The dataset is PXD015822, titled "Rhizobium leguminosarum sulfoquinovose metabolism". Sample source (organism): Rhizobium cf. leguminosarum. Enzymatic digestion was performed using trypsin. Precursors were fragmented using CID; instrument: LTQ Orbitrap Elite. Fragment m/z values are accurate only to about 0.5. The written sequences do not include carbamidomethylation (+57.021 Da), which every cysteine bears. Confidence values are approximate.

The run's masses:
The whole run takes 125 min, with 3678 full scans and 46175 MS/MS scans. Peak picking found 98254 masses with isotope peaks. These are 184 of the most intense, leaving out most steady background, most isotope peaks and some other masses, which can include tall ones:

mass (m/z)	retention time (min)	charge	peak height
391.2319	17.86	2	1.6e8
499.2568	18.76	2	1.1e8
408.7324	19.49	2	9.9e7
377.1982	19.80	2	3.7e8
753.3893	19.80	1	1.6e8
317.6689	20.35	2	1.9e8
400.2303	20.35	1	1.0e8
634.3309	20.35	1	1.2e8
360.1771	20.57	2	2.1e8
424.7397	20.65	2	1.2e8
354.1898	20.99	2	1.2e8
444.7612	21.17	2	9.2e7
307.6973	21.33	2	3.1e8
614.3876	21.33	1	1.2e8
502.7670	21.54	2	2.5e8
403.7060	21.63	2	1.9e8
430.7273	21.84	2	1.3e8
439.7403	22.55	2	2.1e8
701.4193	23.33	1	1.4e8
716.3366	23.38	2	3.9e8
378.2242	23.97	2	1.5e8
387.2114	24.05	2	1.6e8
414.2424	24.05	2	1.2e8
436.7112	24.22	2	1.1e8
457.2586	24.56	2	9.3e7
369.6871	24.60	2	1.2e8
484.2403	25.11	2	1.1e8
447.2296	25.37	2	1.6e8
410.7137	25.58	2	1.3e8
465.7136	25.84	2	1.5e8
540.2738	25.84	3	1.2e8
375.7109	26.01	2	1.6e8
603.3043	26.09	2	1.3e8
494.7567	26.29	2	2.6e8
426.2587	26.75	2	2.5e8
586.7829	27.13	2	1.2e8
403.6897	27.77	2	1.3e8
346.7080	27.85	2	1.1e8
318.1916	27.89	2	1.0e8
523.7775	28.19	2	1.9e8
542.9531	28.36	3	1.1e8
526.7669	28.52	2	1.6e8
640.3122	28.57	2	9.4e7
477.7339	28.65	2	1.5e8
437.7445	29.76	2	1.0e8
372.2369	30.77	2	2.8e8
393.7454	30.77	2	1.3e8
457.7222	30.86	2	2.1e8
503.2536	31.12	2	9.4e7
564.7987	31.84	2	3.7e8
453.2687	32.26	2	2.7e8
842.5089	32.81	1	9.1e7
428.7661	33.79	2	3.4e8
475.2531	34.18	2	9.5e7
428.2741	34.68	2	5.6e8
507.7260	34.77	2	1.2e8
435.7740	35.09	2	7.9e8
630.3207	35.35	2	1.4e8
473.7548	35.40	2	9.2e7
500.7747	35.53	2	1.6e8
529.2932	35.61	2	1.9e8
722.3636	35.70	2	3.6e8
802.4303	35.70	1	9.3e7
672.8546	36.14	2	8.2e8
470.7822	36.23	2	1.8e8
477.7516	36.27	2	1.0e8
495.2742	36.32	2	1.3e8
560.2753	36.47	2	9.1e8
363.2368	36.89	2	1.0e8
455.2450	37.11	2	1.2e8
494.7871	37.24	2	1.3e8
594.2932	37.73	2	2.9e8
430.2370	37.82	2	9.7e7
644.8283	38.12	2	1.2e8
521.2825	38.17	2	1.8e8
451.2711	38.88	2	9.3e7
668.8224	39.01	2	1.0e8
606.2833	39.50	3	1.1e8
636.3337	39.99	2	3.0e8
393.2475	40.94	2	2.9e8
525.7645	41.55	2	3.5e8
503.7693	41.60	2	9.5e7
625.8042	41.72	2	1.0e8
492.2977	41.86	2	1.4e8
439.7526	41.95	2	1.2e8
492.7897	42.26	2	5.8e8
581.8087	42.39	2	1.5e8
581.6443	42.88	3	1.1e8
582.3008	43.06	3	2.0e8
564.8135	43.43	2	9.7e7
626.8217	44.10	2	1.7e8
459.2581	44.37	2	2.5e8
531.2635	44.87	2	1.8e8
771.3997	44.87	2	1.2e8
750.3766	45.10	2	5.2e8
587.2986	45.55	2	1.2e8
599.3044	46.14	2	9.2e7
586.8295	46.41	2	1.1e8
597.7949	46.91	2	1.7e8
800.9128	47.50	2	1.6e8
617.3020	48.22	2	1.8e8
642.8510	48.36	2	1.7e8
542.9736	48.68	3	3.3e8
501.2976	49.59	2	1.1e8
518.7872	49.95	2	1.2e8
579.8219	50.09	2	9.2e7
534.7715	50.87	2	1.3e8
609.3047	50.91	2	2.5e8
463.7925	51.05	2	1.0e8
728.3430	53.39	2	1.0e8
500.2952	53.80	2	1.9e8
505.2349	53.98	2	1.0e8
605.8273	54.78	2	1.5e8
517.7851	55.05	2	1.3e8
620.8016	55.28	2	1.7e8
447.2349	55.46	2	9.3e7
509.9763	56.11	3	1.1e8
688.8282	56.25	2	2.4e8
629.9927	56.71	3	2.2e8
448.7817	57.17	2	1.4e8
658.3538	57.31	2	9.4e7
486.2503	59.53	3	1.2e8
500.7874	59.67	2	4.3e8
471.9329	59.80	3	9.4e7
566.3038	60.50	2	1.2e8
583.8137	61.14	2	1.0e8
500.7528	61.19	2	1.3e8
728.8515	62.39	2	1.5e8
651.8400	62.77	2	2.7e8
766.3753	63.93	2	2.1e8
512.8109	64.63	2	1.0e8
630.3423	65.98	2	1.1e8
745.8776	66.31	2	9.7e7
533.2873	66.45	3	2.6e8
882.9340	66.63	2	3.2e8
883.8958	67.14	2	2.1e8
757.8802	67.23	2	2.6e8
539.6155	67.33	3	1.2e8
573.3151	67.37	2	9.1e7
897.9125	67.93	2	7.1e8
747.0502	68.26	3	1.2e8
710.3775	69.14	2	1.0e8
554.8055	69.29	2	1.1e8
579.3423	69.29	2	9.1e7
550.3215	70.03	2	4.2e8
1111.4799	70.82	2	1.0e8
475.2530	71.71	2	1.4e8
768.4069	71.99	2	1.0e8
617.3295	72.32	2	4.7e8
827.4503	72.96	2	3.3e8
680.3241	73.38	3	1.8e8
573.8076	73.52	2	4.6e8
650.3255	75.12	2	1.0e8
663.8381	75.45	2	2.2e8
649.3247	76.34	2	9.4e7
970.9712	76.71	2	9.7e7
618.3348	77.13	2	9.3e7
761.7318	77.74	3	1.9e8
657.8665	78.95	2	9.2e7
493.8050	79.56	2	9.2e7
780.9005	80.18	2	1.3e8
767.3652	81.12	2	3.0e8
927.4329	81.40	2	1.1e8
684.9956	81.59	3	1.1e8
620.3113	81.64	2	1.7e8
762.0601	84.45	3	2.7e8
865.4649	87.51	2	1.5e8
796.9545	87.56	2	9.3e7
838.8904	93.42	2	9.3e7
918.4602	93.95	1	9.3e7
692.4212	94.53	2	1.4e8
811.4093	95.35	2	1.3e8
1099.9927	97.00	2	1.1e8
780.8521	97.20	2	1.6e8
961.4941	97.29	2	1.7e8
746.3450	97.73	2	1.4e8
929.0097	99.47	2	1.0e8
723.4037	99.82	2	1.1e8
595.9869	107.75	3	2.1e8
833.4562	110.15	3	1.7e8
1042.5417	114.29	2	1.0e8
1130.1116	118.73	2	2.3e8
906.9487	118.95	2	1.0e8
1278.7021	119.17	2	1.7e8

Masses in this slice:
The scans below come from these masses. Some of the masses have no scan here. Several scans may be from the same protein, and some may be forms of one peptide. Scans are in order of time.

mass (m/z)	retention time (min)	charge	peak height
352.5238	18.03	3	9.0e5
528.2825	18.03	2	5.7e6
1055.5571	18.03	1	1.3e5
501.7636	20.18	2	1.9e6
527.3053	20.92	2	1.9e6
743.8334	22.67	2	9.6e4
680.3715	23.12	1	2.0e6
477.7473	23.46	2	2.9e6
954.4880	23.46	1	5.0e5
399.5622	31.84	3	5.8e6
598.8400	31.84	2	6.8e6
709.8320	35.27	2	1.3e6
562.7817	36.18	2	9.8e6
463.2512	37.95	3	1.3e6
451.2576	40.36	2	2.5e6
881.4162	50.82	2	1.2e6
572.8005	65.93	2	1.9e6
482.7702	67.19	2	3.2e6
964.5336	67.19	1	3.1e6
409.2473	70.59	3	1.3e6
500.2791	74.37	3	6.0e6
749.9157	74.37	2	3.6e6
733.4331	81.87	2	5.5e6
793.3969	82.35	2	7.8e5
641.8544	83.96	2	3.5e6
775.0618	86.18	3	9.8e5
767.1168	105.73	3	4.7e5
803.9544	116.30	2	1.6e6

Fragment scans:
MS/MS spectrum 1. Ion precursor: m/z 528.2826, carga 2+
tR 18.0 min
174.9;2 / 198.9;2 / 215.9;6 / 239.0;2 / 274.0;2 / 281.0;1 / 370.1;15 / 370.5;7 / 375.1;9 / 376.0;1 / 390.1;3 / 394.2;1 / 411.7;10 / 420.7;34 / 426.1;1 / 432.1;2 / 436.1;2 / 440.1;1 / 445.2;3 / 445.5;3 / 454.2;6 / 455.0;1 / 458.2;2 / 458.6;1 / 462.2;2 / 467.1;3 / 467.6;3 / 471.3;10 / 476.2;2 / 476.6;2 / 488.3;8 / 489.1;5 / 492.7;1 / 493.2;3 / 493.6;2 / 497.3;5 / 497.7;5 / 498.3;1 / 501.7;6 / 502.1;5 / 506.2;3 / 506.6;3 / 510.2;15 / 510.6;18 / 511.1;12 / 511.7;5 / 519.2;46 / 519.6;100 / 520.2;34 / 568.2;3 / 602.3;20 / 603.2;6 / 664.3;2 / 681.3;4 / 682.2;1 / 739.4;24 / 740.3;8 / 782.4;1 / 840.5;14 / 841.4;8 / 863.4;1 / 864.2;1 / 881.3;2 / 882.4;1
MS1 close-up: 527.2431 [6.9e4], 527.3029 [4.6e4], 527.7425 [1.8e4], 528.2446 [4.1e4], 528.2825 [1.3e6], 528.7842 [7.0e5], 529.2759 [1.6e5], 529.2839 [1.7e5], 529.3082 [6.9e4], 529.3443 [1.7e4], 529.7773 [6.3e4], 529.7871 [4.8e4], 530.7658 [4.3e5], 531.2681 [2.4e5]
Sequence: NTTHNITVR
P(correct): 0.99
Other candidates: none close
Protein: Ribonuclease E (rne, A0A179BZ98, Rhizobium leguminosarum)
Peaks accounted for:
375.1  y3
488.3  y4
602.3  y5
739.4  y6
370.1  y6(2+)
840.5  y7
420.7  y7(2+)
454.2  b4
568.2  b5
681.3  b6
881.3  b8
411.7  y7-18(2+)
436.1  b4-18
471.3  y8(2+) or y4-17
519.6  prec-18(2+)
376.0  y3+i
455.0  b4+i
603.2  y5+i
682.2  b6+i
740.3  y6+i
841.4  y7+i
882.4  b8+i

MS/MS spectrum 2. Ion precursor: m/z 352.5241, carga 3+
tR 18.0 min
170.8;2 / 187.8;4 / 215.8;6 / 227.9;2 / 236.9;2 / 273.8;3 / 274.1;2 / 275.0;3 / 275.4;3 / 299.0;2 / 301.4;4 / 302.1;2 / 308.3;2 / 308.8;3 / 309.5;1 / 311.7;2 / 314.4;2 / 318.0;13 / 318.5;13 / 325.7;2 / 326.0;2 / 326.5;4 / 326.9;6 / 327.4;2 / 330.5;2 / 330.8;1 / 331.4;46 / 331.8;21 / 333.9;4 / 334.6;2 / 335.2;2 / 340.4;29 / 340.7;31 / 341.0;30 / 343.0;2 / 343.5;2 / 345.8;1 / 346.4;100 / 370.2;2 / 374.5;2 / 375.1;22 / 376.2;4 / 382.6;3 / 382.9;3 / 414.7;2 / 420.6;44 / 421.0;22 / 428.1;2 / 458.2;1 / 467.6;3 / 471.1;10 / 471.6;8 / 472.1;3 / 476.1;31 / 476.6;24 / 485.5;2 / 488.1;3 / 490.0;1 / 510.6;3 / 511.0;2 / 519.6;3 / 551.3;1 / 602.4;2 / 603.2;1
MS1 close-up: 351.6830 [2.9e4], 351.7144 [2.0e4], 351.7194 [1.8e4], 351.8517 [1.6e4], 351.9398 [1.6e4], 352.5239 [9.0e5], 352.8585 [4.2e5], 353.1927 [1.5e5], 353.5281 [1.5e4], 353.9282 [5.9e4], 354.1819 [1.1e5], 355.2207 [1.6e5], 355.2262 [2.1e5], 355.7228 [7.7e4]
Sequence: NTTHNITVR
P(correct): 0.99
Other candidates: none close
Protein: Ribonuclease E (rne, A0A179BZ98, Rhizobium leguminosarum)
Peaks accounted for:
274.1  y2
375.1  y3
420.6  y7(2+)
471.1  y8(2+)
341.0  b6(2+)
376.2  y3+i

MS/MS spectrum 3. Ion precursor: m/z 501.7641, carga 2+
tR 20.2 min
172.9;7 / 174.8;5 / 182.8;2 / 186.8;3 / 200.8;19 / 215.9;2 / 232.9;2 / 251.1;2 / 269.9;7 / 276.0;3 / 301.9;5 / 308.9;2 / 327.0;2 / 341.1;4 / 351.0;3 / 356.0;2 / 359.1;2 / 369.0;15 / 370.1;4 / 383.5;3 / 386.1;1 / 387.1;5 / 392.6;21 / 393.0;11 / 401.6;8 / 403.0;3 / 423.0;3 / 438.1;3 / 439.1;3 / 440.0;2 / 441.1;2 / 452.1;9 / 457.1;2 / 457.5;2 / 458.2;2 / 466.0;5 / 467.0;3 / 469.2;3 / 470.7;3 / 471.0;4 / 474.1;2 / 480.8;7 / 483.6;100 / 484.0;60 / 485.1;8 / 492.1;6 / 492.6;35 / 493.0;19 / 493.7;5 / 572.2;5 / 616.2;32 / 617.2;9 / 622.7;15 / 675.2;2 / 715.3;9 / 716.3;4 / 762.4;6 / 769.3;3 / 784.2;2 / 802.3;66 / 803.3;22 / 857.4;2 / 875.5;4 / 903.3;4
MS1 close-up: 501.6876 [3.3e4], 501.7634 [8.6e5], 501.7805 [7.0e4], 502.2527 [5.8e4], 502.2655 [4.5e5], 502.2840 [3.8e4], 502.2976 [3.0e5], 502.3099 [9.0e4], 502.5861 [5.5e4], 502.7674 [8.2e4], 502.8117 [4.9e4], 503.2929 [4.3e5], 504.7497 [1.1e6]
Sequence: VTSVDPGATR
P(correct): 0.85
Other candidates: none close
Protein: Oxidoreductase (A4U53_09910, A0A179B7Y2, Rhizobium leguminosarum)
Peaks accounted for:
276.0  y2
616.2  y6
715.3  y7
802.3  y8
401.6  y8(2+)
903.3  y9
452.1  y9(2+)
200.8  b2
784.2  y8-18
392.6  y8-18(2+)
269.9  b3-18
369.0  b4-18
474.1  a5
492.6  prec-18(2+)
617.2  y6+i
716.3  y7+i
803.3  y8+i

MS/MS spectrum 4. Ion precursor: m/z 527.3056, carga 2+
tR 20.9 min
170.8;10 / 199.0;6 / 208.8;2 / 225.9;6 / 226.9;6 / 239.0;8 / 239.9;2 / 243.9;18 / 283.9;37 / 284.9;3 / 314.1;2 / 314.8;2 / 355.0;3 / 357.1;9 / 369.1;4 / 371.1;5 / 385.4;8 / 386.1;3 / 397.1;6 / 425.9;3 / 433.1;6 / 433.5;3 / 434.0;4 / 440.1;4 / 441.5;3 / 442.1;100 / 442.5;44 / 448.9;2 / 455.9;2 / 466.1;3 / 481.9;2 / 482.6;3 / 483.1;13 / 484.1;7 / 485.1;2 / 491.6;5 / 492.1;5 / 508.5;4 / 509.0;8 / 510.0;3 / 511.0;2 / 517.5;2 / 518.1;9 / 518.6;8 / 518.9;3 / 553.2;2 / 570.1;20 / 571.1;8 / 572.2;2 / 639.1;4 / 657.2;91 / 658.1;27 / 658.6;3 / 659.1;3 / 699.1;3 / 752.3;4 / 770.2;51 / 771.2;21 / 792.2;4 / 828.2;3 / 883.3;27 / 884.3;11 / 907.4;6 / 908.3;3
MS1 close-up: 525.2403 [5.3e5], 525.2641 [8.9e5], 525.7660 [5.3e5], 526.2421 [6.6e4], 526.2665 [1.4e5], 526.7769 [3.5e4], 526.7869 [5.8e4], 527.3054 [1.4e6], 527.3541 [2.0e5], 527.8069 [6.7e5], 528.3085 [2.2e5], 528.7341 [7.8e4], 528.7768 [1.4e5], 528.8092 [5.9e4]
Sequence: AVIISSGAAHK
P(correct): 0.50
Other candidates: AVILSSGAAHK, probability 0.50
The sequence fits with Ile and with Leu.
Protein: Oxidoreductase (A4U53_09910, A0A179B7Y2, Rhizobium leguminosarum)
Fragments explained for the leading candidate:
355.0  y3
483.1  y5
570.1  y6
657.2  y7
770.2  y8
883.3  y9
442.1  y9(2+)
491.6  y10(2+)
170.8  b2
397.1  b4
699.1  b8
907.4  b10
639.1  y7-18
369.1  a4
283.9  y2 or b3
518.1  prec-18(2+)
658.1  y7+i
771.2  y8+i
884.3  y9+i
908.3  b10+i

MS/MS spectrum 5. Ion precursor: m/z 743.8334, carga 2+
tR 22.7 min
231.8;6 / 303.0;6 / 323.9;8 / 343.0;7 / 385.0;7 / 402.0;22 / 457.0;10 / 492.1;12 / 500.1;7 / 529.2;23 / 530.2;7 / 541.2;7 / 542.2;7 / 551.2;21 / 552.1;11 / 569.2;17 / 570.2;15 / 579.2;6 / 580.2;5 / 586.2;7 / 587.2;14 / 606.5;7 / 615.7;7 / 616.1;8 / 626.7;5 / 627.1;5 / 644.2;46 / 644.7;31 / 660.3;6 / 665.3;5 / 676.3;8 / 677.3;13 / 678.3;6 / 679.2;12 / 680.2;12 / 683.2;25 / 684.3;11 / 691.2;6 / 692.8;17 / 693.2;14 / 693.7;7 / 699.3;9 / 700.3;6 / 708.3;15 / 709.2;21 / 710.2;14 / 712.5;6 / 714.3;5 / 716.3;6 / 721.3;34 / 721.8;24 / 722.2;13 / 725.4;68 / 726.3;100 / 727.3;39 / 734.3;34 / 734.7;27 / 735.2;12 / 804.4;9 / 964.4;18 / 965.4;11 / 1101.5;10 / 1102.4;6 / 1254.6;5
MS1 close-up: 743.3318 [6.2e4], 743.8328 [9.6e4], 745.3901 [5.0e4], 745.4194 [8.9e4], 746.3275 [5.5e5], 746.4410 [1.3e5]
Sequence: TPGEHCQAIMEGR with an M+1 precursor
P(correct): 0.99
Other candidates: none close
Protein: DNA polymerase III subunit gamma/tau (dnaX, A0A7Y2R9Z7, Rhizobium laguerreae)
Peaks accounted for:
492.1  y4
676.3  y6
804.4  y7
964.4  y8
1101.5  y9
551.2  y9(2+)
644.2  y11(2+)
692.8  y12(2+)
385.0  b4
1254.6  b11
587.2  y5-18
734.3  prec-18(2+)
965.4  y8+i
1102.4  y9+i

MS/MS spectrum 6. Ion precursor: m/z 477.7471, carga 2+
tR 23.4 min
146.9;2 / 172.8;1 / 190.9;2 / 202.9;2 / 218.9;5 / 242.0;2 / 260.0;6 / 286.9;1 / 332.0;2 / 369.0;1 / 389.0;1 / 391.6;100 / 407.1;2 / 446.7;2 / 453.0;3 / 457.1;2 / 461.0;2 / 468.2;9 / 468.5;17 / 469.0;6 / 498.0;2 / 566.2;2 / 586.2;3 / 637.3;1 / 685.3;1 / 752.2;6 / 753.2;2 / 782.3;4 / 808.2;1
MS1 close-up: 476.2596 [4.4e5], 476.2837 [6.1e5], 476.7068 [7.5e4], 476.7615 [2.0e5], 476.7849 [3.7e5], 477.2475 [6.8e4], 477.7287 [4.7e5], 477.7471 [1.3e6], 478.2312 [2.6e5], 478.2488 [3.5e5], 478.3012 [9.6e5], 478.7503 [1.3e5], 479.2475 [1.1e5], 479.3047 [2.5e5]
Sequence: GDPVENPVK
P(correct): 0.99
Other candidates: none close
Protein: Ribonuclease E (rne, A0A179BZ98, Rhizobium leguminosarum)
Peaks accounted for:
457.1  y4
586.2  y5
782.3  y7
391.6  y7(2+)
369.0  b4
498.0  b5
808.2  b8
468.5  prec-18(2+)

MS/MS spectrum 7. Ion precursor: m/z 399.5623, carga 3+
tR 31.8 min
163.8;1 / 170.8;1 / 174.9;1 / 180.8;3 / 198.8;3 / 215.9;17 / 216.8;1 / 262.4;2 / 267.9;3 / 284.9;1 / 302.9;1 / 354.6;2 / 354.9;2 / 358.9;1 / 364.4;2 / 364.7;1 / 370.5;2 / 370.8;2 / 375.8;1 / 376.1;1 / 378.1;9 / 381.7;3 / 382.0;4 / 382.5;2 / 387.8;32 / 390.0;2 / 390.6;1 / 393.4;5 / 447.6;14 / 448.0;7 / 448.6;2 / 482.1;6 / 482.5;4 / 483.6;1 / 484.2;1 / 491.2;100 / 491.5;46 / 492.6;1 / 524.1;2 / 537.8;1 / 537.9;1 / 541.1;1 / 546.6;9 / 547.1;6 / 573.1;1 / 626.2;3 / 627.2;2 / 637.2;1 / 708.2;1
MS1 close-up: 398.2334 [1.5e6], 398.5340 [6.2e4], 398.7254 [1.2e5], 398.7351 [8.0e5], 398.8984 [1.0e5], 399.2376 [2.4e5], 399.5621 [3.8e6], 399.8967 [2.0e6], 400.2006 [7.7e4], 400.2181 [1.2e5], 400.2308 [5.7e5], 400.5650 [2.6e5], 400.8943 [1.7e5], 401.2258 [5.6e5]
Sequence: SQSSVALHVLR
P(correct): 0.99
Other candidates: none close
Protein: Ribonuclease E (rne, A0A179BZ98, Rhizobium leguminosarum)
Peaks accounted for:
354.6  y6(2+)
447.6  y8(2+)
491.2  y9(2+)
215.9  b2
482.1  y9-18(2+)
198.8  b2-17
546.6  y10-17(2+) or y10-18(2+)
393.4  prec-18(3+)

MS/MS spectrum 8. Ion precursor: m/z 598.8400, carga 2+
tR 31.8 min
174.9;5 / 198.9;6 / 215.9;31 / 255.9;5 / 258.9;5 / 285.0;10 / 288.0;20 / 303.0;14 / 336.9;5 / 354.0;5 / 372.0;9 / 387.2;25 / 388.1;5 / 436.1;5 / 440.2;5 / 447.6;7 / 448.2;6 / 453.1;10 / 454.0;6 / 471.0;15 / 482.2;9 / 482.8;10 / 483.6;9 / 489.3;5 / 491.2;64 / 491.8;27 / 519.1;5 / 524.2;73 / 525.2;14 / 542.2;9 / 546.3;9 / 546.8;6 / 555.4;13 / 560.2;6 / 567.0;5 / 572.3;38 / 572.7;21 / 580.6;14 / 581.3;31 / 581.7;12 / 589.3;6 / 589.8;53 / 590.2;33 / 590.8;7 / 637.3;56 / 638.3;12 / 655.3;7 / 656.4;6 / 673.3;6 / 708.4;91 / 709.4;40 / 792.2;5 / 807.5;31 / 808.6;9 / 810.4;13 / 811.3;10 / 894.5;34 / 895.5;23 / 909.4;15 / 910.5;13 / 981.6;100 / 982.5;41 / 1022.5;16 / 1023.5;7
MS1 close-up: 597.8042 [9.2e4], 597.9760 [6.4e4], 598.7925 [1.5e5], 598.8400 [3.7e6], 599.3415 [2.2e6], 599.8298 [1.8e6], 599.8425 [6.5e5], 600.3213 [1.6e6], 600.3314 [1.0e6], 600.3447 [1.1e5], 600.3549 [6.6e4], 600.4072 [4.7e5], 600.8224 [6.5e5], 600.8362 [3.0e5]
Sequence: SQSSVALHVLR
P(correct): 0.99
Other candidates: none close
Protein: Ribonuclease E (rne, A0A179BZ98, Rhizobium leguminosarum)
Peaks accounted for:
174.9  y1
288.0  y2
387.2  y3
524.2  y4
637.3  y5
708.4  y6
807.5  y7
894.5  y8
981.6  y9
491.2  y9(2+)
555.4  y10(2+)
215.9  b2
303.0  b3
489.3  b5
560.2  b6
673.3  b7
810.4  b8
909.4  b9
1022.5  b10
546.3  y10-18(2+)
198.9  b2-17
285.0  b3-18
372.0  b4-18
542.2  b6-18
655.3  b7-18
589.8  prec-18(2+)
388.1  y3+i
525.2  y4+i
638.3  y5+i
709.4  y6+i
808.6  y7+i
895.5  y8+i
982.5  y9+i
1023.5  b10+i

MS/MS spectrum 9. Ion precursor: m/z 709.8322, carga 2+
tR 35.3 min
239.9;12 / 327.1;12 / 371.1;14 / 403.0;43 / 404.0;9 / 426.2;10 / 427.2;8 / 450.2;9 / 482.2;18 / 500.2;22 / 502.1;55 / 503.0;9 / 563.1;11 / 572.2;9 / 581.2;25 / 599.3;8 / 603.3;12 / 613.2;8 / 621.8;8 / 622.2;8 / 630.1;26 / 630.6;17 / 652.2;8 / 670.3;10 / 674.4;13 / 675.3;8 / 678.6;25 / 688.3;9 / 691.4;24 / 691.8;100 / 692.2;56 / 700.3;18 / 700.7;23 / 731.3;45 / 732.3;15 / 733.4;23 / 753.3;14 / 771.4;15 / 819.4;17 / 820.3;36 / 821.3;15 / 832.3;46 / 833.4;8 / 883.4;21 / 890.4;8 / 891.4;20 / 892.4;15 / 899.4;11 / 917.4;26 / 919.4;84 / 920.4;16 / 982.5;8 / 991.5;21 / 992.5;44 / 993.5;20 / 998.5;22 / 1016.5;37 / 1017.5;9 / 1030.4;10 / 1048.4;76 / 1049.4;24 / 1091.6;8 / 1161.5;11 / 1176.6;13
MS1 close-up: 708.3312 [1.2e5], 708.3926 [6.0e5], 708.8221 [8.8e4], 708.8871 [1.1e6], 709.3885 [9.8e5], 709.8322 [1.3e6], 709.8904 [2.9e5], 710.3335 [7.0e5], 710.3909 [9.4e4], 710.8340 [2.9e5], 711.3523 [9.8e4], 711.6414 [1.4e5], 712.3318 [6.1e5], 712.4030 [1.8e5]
Sequence: ASVLESTTQVCSH
P(correct): 0.99
Other candidates: none close
Protein: Ribonuclease E (rne, A0A179BZ98, Rhizobium leguminosarum)
Peaks accounted for:
403.0  y3
502.1  y4
630.1  y5
731.3  y6
832.3  y7
919.4  y8
1048.4  y9
1161.5  y10
581.2  y10(2+)
674.4  y12(2+)
371.1  b4
500.2  b5
688.3  b7
917.4  b9
1016.5  b10
1176.6  b11
613.2  y5-17
621.8  y11-18(2+)
482.2  b5-18
670.3  b7-18
771.4  b8-18
899.4  b9-18
998.5  b10-18
700.7  prec-18(2+)
404.0  y3+i
503.0  y4+i
732.3  y6+i
833.4  y7+i
920.4  y8+i
1017.5  b10+i
1049.4  y9+i

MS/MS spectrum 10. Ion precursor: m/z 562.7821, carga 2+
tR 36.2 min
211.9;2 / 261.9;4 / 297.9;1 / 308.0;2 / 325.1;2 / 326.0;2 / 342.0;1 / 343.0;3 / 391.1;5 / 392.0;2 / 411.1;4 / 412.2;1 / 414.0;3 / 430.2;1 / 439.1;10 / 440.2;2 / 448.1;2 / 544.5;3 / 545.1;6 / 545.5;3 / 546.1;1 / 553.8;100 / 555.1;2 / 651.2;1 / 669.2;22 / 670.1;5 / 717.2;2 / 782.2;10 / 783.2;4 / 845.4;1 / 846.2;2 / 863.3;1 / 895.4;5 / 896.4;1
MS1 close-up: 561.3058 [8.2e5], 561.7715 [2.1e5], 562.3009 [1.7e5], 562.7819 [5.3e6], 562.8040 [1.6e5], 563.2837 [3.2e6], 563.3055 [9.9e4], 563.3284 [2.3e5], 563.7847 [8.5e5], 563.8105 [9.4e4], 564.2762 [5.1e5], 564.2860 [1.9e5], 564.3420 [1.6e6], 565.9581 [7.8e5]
Sequence: QTIIDYESR
P(correct): 0.99
Other candidates: none close
Protein: Ribonuclease E (rne, A0A179BZ98, Rhizobium leguminosarum)
Peaks accounted for:
261.9  y2
391.1  y3
669.2  y5
782.2  y6
895.4  y7
448.1  y7(2+)
343.0  b3
325.1  b3-18
326.0  b3-17
439.1  b4-17 or y7-18(2+)
553.8  prec-18(2+)
392.0  y3+i
670.1  y5+i
783.2  y6+i
896.4  y7+i

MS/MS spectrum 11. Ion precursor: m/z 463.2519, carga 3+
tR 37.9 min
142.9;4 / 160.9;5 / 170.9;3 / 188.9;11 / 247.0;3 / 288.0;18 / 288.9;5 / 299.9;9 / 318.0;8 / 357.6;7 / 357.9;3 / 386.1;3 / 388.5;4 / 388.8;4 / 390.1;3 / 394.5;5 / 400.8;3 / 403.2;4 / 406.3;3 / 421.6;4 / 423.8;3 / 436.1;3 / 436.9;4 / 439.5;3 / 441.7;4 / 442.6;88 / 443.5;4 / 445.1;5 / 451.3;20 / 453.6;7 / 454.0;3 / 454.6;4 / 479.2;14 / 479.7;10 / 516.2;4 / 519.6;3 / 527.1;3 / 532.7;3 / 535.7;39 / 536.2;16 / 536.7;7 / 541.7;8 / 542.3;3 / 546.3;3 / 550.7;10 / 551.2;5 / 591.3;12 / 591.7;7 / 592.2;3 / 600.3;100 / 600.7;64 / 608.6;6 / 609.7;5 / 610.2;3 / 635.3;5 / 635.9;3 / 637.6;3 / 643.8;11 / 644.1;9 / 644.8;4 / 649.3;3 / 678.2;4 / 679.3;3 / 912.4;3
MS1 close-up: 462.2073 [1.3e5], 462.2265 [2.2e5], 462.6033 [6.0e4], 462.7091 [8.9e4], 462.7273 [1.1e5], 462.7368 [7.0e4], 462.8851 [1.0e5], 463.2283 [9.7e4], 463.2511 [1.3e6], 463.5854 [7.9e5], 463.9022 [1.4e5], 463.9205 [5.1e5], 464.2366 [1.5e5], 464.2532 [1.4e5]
Sequence: TSEIDKPTIDLR
P(correct): 0.99
Other candidates: none close
Protein: DNA polymerase III subunit gamma/tau (dnaX, A0A7Y2R9Z7, Rhizobium laguerreae)
Peaks accounted for:
288.0  y2
516.2  y4
421.6  y7(2+)
479.2  y8(2+)
535.7  y9(2+)
600.3  y10(2+)
643.8  y11(2+)
188.9  b2
318.0  b3
546.3  b5
550.7  b10(2+)
591.3  y10-18(2+)
170.9  b2-18
299.9  b3-18
160.9  a2

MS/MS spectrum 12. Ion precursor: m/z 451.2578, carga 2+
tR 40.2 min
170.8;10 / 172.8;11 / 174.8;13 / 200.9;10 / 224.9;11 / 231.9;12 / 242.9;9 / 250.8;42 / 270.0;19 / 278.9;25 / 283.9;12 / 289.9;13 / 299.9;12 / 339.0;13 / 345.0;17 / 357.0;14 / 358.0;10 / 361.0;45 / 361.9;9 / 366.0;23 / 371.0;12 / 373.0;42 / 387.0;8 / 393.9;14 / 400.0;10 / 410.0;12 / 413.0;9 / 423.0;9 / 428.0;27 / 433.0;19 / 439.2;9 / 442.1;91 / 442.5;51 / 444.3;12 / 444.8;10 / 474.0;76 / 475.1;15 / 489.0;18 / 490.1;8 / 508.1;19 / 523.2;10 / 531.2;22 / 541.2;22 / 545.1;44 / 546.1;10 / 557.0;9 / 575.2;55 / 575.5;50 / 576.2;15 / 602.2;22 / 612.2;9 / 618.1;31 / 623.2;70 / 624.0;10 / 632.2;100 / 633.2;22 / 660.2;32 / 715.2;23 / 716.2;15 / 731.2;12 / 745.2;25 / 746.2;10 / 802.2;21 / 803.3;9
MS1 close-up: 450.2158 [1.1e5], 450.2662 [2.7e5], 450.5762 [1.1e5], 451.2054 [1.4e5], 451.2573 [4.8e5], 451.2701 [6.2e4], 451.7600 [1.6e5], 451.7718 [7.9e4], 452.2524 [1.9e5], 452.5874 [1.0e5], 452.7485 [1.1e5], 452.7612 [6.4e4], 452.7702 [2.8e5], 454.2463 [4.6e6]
Sequence: VGLSALADR
P(correct): 0.99
Other candidates: none close
Protein: ABC transporter ATP-binding protein (HLI17_10790, A0A7Y2W5J8, Rhizobium laguerreae)
Peaks accounted for:
174.8  y1
289.9  y2
361.0  y3
474.0  y4
545.1  y5
632.2  y6
745.2  y7
373.0  y7(2+)
802.2  y8
270.0  b3
357.0  b4
428.0  b5
541.2  b6
612.2  b7
339.0  b4-18
410.0  b5-18
523.2  b6-18
442.1  prec-18(2+)
361.9  y3+i
475.1  y4+i
546.1  y5+i
633.2  y6+i
746.2  y7+i
803.3  y8+i

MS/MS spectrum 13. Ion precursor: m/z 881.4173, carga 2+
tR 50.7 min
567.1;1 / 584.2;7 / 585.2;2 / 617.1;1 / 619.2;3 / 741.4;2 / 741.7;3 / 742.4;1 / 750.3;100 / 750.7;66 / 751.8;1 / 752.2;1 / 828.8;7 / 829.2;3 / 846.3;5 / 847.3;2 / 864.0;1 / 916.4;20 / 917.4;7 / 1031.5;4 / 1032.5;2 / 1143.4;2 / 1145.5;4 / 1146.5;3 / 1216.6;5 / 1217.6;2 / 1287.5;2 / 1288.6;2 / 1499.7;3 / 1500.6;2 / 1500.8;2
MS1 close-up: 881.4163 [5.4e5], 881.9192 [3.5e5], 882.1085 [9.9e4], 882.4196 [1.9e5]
Sequence: YVPDAANDPSLSEVER
P(correct): 0.90
Other candidates: none close
Protein: DNA polymerase III subunit gamma/tau (dnaX, A0A7Y2R9Z7, Rhizobium laguerreae)
Peaks accounted for:
619.2  y5
916.4  y8
1031.5  y9
1145.5  y10
1216.6  y11
1287.5  y12
1499.7  y14
750.3  y14(2+)
846.3  b8
1143.4  b11
741.4  y14-18(2+)
829.2  b8-17
847.3  b8+i
917.4  y8+i
1032.5  y9+i
1146.5  y10+i
1217.6  y11+i
1500.6  y14+i

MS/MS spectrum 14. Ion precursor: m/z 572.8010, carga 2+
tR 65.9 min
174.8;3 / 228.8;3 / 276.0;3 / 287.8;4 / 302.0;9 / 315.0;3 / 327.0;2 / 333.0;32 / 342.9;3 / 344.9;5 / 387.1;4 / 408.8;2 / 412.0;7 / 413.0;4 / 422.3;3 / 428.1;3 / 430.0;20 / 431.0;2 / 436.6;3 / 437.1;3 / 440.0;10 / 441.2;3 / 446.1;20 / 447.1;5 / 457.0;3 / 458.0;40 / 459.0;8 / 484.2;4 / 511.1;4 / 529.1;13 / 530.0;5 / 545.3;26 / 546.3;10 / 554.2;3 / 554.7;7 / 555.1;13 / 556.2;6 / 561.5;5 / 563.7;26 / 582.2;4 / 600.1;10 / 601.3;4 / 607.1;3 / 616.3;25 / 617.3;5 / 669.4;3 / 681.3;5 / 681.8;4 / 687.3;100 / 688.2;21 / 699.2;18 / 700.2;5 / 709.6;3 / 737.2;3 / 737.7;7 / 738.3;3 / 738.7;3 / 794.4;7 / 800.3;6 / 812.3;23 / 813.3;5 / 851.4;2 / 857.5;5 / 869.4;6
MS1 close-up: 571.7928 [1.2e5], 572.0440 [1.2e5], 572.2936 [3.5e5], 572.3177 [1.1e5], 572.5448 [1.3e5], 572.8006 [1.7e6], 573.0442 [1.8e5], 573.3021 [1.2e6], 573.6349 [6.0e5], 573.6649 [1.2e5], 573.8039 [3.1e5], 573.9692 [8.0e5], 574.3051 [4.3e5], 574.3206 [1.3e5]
Sequence: DGDGIAAVLGTR
P(correct): 0.99
Other candidates: none close
Protein: ABC transporter ATP-binding protein (HLI17_10790, A0A7Y2W5J8, Rhizobium laguerreae)
Peaks accounted for:
276.0  y2
333.0  y3
446.1  y4
545.3  y5
616.3  y6
687.3  y7
800.3  y8
344.9  b4
458.0  b5
529.1  b6
600.1  b7
699.2  b8
812.3  b9
869.4  b10
669.4  y7-18
327.0  b4-18
440.0  b5-18
511.1  b6-18
582.2  b7-18
681.3  b8-18
851.4  b10-18
430.0  a5
563.7  prec-18(2+)
441.2  b5-18+i
447.1  y4+i
459.0  b5+i
530.0  b6+i
546.3  y5+i
617.3  y6+i
688.2  y7+i
700.2  b8+i
813.3  b9+i

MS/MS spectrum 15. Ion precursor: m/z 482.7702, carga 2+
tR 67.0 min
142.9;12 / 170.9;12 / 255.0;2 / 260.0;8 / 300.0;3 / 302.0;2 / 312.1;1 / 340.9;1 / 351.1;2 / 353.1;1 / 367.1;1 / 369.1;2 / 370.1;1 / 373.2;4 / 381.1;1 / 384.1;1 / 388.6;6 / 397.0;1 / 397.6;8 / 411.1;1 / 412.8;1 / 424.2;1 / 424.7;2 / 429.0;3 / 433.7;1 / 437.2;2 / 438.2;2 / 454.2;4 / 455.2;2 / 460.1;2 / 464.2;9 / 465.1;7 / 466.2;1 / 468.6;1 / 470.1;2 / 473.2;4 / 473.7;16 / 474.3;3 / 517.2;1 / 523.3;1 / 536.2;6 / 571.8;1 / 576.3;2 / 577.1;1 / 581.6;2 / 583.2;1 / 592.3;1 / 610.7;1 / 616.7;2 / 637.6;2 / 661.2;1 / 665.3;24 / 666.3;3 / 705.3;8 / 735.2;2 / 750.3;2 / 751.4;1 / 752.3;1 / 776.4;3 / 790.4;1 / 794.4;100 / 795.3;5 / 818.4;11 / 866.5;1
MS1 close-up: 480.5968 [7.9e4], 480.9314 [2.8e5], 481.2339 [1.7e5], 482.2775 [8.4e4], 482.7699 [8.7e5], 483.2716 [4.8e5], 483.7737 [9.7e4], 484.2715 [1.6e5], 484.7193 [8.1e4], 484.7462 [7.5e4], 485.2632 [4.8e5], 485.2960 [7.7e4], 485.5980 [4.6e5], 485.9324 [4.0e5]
Sequence: GIEEYLLK
P(correct): 0.99
Other candidates: none close
Protein: Ribonuclease E (rne, A0A179BZ98, Rhizobium leguminosarum)
Peaks accounted for:
260.0  y2
373.2  y3
536.2  y4
665.3  y5
794.4  y6
397.6  y6(2+)
454.2  y7(2+)
170.9  b2
300.0  b3
429.0  b4
705.3  b6
818.4  b7
776.4  y6-18
388.6  y6-18(2+)
142.9  a2
473.7  prec-18(2+)
666.3  y5+i
795.3  y6+i

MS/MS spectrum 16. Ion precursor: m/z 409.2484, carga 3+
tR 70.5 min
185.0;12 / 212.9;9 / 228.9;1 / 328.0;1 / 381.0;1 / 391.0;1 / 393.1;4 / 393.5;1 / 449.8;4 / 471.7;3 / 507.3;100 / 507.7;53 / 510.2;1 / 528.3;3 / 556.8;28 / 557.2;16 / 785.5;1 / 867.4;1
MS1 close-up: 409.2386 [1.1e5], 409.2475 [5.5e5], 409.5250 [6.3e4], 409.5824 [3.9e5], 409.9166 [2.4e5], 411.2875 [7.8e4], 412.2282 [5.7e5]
Sequence: IVDLFQHIIK
P(correct): 0.50
Other candidates: IVDLFQHILK, probability 0.50
The sequence fits with Ile and with Leu.
Protein: DNA polymerase III subunit gamma/tau (dnaX, A0A7Y2R9Z7, Rhizobium laguerreae)
Fragments explained for the leading candidate:
510.2  y4
785.5  y6
393.1  y6(2+)
449.8  y7(2+)
507.3  y8(2+)
556.8  y9(2+)
212.9  b2
328.0  b3
185.0  a2

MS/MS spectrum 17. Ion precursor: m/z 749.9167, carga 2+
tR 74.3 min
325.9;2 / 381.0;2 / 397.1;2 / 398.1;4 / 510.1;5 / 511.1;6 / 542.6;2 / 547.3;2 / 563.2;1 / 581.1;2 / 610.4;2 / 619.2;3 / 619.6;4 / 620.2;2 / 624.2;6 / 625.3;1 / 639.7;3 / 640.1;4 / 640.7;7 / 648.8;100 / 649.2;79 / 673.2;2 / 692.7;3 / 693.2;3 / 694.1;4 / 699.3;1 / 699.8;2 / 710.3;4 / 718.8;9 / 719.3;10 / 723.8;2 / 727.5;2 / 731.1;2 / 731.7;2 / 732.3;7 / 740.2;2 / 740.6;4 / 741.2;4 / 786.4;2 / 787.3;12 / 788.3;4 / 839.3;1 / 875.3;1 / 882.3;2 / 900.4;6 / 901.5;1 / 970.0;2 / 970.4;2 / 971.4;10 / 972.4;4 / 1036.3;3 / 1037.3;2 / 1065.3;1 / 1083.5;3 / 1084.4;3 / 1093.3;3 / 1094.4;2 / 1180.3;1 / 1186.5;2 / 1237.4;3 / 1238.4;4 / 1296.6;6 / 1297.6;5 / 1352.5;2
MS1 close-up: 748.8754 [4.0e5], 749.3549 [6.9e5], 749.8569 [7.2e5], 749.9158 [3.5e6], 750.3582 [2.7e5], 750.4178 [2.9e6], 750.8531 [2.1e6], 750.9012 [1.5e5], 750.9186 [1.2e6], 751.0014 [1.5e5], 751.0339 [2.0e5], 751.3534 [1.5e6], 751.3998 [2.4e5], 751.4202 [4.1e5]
Sequence: TTPDIALYLLNHK
P(correct): 0.99
Other candidates: none close
Protein: Ribonuclease E (rne, A0A179BZ98, Rhizobium leguminosarum)
Peaks accounted for:
398.1  y3
511.1  y4
624.2  y5
787.3  y6
900.4  y7
971.4  y8
1296.6  y11
648.8  y11(2+)
875.3  b8
510.1  b5-18
581.1  b6-18
694.1  b7-18
970.4  b9-18
1083.5  b10-18
625.3  y5+i
788.3  y6+i
901.5  y7+i
972.4  y8+i
1297.6  y11+i

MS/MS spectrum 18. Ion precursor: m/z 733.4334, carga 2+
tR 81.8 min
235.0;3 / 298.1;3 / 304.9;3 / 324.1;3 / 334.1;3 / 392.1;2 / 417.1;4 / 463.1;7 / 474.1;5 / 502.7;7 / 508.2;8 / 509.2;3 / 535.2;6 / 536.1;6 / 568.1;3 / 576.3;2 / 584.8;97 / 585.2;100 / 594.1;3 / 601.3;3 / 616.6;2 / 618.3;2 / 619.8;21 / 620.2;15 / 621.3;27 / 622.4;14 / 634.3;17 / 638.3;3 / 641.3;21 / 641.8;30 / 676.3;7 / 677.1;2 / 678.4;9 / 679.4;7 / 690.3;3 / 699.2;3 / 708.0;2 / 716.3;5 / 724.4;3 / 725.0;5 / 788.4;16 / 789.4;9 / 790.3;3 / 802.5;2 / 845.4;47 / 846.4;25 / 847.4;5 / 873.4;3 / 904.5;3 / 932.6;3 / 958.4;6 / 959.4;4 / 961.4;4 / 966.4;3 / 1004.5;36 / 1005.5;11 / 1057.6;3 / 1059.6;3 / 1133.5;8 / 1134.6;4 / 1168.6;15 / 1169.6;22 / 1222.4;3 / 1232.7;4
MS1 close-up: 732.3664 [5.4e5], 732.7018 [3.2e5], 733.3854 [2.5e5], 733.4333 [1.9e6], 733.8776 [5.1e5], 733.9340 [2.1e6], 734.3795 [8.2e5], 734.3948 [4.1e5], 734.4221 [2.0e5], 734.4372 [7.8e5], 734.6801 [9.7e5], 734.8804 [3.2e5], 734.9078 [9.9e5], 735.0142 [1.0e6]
Sequence: AILPLLGPGVTETGK
P(correct): 0.99
Other candidates: none close
Protein: Oxidoreductase (A4U53_09910, A0A179B7Y2, Rhizobium leguminosarum)
Peaks accounted for:
535.2  y5
634.3  y6
788.4  y8
845.4  y9
958.4  y10
1168.6  y12
585.2  y12(2+)
641.8  y13(2+)
298.1  b3
508.2  b5
621.3  b6
678.4  b7
417.1  y4-17
724.4  prec-18(2+)
509.2  b5+i
622.4  b6+i
789.4  y8+i
846.4  y9+i
959.4  y10+i

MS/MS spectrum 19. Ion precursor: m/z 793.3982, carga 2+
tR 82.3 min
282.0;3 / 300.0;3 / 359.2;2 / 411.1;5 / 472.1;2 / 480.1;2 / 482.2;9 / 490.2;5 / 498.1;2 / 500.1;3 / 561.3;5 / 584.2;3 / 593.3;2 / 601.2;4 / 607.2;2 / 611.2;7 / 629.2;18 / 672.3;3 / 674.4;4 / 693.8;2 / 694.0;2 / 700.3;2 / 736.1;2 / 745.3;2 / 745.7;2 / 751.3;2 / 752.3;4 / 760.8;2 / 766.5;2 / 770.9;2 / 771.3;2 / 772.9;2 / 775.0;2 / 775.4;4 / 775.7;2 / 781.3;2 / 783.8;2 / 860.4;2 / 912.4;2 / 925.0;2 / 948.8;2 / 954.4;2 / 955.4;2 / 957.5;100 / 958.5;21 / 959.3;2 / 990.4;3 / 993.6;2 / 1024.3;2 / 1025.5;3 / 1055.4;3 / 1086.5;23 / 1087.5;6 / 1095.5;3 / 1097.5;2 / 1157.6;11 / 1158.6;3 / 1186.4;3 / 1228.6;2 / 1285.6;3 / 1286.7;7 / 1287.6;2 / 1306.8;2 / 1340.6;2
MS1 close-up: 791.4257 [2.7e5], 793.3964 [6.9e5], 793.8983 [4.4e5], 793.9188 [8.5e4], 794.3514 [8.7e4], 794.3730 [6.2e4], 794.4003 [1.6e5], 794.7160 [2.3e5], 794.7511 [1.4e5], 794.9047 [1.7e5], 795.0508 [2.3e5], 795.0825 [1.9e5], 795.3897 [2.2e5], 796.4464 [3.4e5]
Sequence: EGIEAEPDALAMIAR
P(correct): 0.99
Other candidates: none close
Protein: DNA polymerase III subunit gamma/tau (dnaX, A0A7Y2R9Z7, Rhizobium laguerreae)
Peaks accounted for:
359.2  y3
490.2  y4
561.3  y5
674.4  y6
745.3  y7
860.4  y8
957.5  y9
1086.5  y10
1157.6  y11
1286.7  y12
500.1  b5
629.2  b6
912.4  b9
1025.5  b10
1340.6  b13
411.1  b4-18
482.2  b5-18
611.2  b6-18
601.2  a6
958.5  y9+i
1087.5  y10+i
1158.6  y11+i
1287.6  y12+i

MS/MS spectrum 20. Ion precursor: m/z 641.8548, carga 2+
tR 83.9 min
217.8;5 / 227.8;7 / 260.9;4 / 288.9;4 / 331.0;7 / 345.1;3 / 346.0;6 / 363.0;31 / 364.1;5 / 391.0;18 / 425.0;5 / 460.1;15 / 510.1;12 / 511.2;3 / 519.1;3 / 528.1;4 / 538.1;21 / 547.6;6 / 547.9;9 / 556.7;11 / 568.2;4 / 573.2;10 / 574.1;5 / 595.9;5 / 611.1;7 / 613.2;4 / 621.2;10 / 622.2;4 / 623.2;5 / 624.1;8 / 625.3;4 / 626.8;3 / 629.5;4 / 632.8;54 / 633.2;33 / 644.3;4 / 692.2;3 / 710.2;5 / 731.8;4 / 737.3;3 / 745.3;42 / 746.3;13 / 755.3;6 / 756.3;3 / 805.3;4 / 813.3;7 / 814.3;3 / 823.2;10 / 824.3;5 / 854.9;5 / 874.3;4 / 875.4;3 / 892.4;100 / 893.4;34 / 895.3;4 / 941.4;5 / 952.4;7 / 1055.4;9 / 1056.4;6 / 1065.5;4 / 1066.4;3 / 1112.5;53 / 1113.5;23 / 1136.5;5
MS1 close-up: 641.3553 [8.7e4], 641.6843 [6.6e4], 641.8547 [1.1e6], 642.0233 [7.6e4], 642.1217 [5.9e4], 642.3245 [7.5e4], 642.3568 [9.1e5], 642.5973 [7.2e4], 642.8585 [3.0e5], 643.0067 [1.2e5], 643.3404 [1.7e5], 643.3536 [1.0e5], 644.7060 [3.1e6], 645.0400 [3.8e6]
Sequence: GIGYFTALELAK
P(correct): 0.99
Other candidates: none close
Protein: Oxidoreductase (A4U53_09910, A0A179B7Y2, Rhizobium leguminosarum)
Peaks accounted for:
217.8  y2
331.0  y3
460.1  y4
573.2  y5
644.3  y6
745.3  y7
892.4  y8
1055.4  y9
1112.5  y10
556.7  y10(2+)
227.8  b3
391.0  b4
538.1  b5
710.2  b7
823.2  b8
952.4  b9
1065.5  b10
1136.5  b11
874.3  y8-18
621.2  b6-18
692.2  b7-18
805.3  b8-18
363.0  a4
510.1  a5
611.1  a6
632.8  prec-18(2+)
574.1  y5+i
622.2  b6-18+i
746.3  y7+i
824.3  b8+i
893.4  y8+i
1056.4  y9+i
1113.5  y10+i

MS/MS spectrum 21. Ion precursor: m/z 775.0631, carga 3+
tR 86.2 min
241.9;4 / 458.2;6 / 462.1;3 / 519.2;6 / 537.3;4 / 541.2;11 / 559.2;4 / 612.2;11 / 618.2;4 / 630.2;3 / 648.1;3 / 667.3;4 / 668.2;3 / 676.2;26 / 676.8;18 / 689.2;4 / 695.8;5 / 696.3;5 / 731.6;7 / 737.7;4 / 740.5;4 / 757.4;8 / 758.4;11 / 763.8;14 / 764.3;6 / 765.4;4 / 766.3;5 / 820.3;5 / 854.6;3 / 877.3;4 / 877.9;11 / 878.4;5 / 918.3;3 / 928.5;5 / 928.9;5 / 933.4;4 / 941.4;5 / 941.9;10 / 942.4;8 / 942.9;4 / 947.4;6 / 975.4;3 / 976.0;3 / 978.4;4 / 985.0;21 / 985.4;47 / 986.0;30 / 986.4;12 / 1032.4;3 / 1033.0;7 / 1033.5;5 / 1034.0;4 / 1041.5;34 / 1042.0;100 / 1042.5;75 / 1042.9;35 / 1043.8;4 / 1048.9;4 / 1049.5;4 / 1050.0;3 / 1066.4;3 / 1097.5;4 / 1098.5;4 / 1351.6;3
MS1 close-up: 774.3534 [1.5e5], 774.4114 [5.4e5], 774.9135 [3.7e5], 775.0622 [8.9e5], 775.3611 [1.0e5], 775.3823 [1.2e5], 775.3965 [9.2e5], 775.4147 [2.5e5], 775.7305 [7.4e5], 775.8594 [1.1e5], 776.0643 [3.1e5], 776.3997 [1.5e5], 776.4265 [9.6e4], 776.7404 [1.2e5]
Sequence: LQLSQDTFGPIKDDFVLACR
P(correct): 0.99
Other candidates: none close
Protein: ABC transporter ATP-binding protein (HLI17_10790, A0A7Y2W5J8, Rhizobium laguerreae)
Peaks accounted for:
519.2  y4
877.9  y15(2+)
941.9  y16(2+)
985.4  y17(2+)
1042.0  y18(2+)
933.4  b8
541.2  y14-18(3+)
986.0  b18-18(2+)
758.4  a7

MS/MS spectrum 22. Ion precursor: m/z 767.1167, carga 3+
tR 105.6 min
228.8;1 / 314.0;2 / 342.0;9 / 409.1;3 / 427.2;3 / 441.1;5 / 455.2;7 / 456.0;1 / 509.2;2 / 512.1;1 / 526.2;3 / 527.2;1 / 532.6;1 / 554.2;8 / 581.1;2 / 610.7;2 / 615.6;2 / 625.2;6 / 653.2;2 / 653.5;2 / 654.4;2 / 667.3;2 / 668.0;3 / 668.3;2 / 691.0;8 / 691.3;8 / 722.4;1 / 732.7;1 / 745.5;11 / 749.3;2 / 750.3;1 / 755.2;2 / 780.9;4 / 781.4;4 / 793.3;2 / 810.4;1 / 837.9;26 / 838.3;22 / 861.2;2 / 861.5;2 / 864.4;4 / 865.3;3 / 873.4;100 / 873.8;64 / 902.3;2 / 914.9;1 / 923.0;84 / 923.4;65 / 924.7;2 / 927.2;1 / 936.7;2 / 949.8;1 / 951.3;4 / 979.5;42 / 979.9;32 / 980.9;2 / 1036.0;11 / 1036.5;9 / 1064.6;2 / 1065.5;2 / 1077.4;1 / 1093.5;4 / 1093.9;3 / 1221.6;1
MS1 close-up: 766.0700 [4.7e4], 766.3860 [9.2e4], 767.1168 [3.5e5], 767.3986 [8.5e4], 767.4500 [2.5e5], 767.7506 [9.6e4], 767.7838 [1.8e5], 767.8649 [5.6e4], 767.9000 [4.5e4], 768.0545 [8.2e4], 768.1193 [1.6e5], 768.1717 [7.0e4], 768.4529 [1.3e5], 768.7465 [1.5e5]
Sequence: LDILVANAGVLGVISPIGHIEAK
P(correct): 0.99
Other candidates: none close
Protein: Oxidoreductase (A4U53_09910, A0A179B7Y2, Rhizobium leguminosarum)
Peaks accounted for:
951.3  y9
610.7  y12(2+)
745.5  y15(2+)
780.9  y16(2+)
837.9  y17(2+)
873.4  y18(2+)
923.0  y19(2+)
979.5  y20(2+)
653.2  y20(3+)
1036.0  y21(2+)
691.3  y21(3+)
1093.5  y22(2+)
342.0  b3
455.2  b4
554.2  b5
625.2  b6
749.3  y7-18
427.2  a4
526.2  a5
456.0  b4+i
750.3  y7-18+i

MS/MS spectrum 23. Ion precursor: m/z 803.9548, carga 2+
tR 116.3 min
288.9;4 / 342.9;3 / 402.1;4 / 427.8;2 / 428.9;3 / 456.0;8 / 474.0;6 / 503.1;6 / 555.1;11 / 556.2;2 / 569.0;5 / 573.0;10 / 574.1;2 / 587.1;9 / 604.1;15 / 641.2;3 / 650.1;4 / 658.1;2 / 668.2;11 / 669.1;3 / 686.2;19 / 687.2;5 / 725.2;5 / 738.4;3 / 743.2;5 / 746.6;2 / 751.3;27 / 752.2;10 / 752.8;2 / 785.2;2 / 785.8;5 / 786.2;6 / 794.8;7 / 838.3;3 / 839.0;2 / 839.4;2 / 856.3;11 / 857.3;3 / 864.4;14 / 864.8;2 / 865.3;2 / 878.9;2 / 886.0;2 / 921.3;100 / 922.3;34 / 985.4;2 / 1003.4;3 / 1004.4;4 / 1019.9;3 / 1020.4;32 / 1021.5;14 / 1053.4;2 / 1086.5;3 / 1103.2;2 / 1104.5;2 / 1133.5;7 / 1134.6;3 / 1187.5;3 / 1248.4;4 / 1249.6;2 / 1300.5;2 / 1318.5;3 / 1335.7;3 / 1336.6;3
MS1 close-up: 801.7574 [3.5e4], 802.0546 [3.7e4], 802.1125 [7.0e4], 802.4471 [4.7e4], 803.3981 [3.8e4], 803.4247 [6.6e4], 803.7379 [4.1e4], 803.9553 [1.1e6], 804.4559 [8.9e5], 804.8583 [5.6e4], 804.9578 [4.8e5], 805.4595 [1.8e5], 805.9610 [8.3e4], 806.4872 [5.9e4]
Sequence: ISASDLVGLFTTIAAK
P(correct): 0.99
Other candidates: none close
Protein: DNA polymerase III subunit gamma/tau (dnaX, A0A7Y2R9Z7, Rhizobium laguerreae)
Peaks accounted for:
288.9  y3
402.1  y4
503.1  y5
604.1  y6
751.3  y7
864.4  y8
921.3  y9
1020.4  y10
1133.5  y11
1335.7  y13
474.0  b5
587.1  b6
686.2  b7
743.2  b8
856.3  b9
1104.5  b11
456.0  b5-18
569.0  b6-18
668.2  b7-18
725.2  b8-18
838.3  b9-18
985.4  b10-18
1086.5  b11-18
1187.5  b12-18
1300.5  b13-18
658.1  a7
794.8  prec-18(2+)
669.1  b7-18+i
687.2  b7+i
752.2  y7+i
857.3  b9+i
922.3  y9+i
1021.5  y10+i
1134.6  y11+i
1336.6  y13+i

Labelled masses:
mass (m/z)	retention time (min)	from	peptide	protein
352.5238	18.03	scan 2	NTTHNITVR	rne
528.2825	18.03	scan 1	NTTHNITVR	rne
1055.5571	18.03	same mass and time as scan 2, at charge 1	NTTHNITVR	rne
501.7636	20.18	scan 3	VTSVDPGATR	Oxidoreductase (A0A179B7Y2)
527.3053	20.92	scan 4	AVIISSGAAHK (I or L uncertain)	Oxidoreductase (A0A179B7Y2)
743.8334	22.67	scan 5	TPGEHCQAIMEGR with an M+1 precursor	dnaX
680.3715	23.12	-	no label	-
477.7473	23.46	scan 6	GDPVENPVK	rne
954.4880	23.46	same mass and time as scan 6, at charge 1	GDPVENPVK	rne
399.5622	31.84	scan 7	SQSSVALHVLR	rne
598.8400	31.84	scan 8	SQSSVALHVLR	rne
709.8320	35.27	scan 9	ASVLESTTQVCSH	rne
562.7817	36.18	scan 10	QTIIDYESR	rne
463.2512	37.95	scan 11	TSEIDKPTIDLR	dnaX
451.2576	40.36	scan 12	VGLSALADR	ABC transporter ATP-binding protein (A0A7Y2W5J8)
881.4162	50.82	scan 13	YVPDAANDPSLSEVER	dnaX
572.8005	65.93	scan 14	DGDGIAAVLGTR	ABC transporter ATP-binding protein (A0A7Y2W5J8)
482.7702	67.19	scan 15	GIEEYLLK	rne
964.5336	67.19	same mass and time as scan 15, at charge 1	GIEEYLLK	rne
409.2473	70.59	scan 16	IVDLFQHIIK (I or L uncertain)	dnaX
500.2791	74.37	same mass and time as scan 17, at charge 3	TTPDIALYLLNHK	rne
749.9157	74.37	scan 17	TTPDIALYLLNHK	rne
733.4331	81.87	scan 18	AILPLLGPGVTETGK	Oxidoreductase (A0A179B7Y2)
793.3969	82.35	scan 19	EGIEAEPDALAMIAR	dnaX
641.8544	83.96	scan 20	GIGYFTALELAK	Oxidoreductase (A0A179B7Y2)
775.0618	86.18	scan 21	LQLSQDTFGPIKDDFVLACR	ABC transporter ATP-binding protein (A0A7Y2W5J8)
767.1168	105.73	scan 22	LDILVANAGVLGVISPIGHIEAK	Oxidoreductase (A0A179B7Y2)
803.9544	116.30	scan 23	ISASDLVGLFTTIAAK	dnaX

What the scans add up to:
- Scans 1, 2, 6, 7, 8, 9, 10, 15 and 17: 7 peptides of Ribonuclease E (rne, A0A179BZ98, Rhizobium leguminosarum). These scans cover residues 571-583, 592-632, 634-642 and 665-673 of its 957 residues.
- Scans 3, 4, 18, 20 and 22: 5 peptides of Oxidoreductase (A4U53_09910, A0A179B7Y2, Rhizobium leguminosarum). These scans cover residues 18-29, 85-107, 139-149, 182-191 and 216-230 of its 246 residues.
- Scans 5, 11, 13, 16, 19 and 23: 6 peptides of DNA polymerase III subunit gamma/tau (dnaX, A0A7Y2R9Z7, Rhizobium laguerreae). These scans cover residues 82-106, 198-228, 269-278 and 317-332 of its 625 residues.
- Scans 12, 14 and 21: 3 peptides of ABC transporter ATP-binding protein (HLI17_10790, A0A7Y2W5J8, Rhizobium laguerreae). These scans cover residues 122-130, 263-282 and 291-302 of its 352 residues.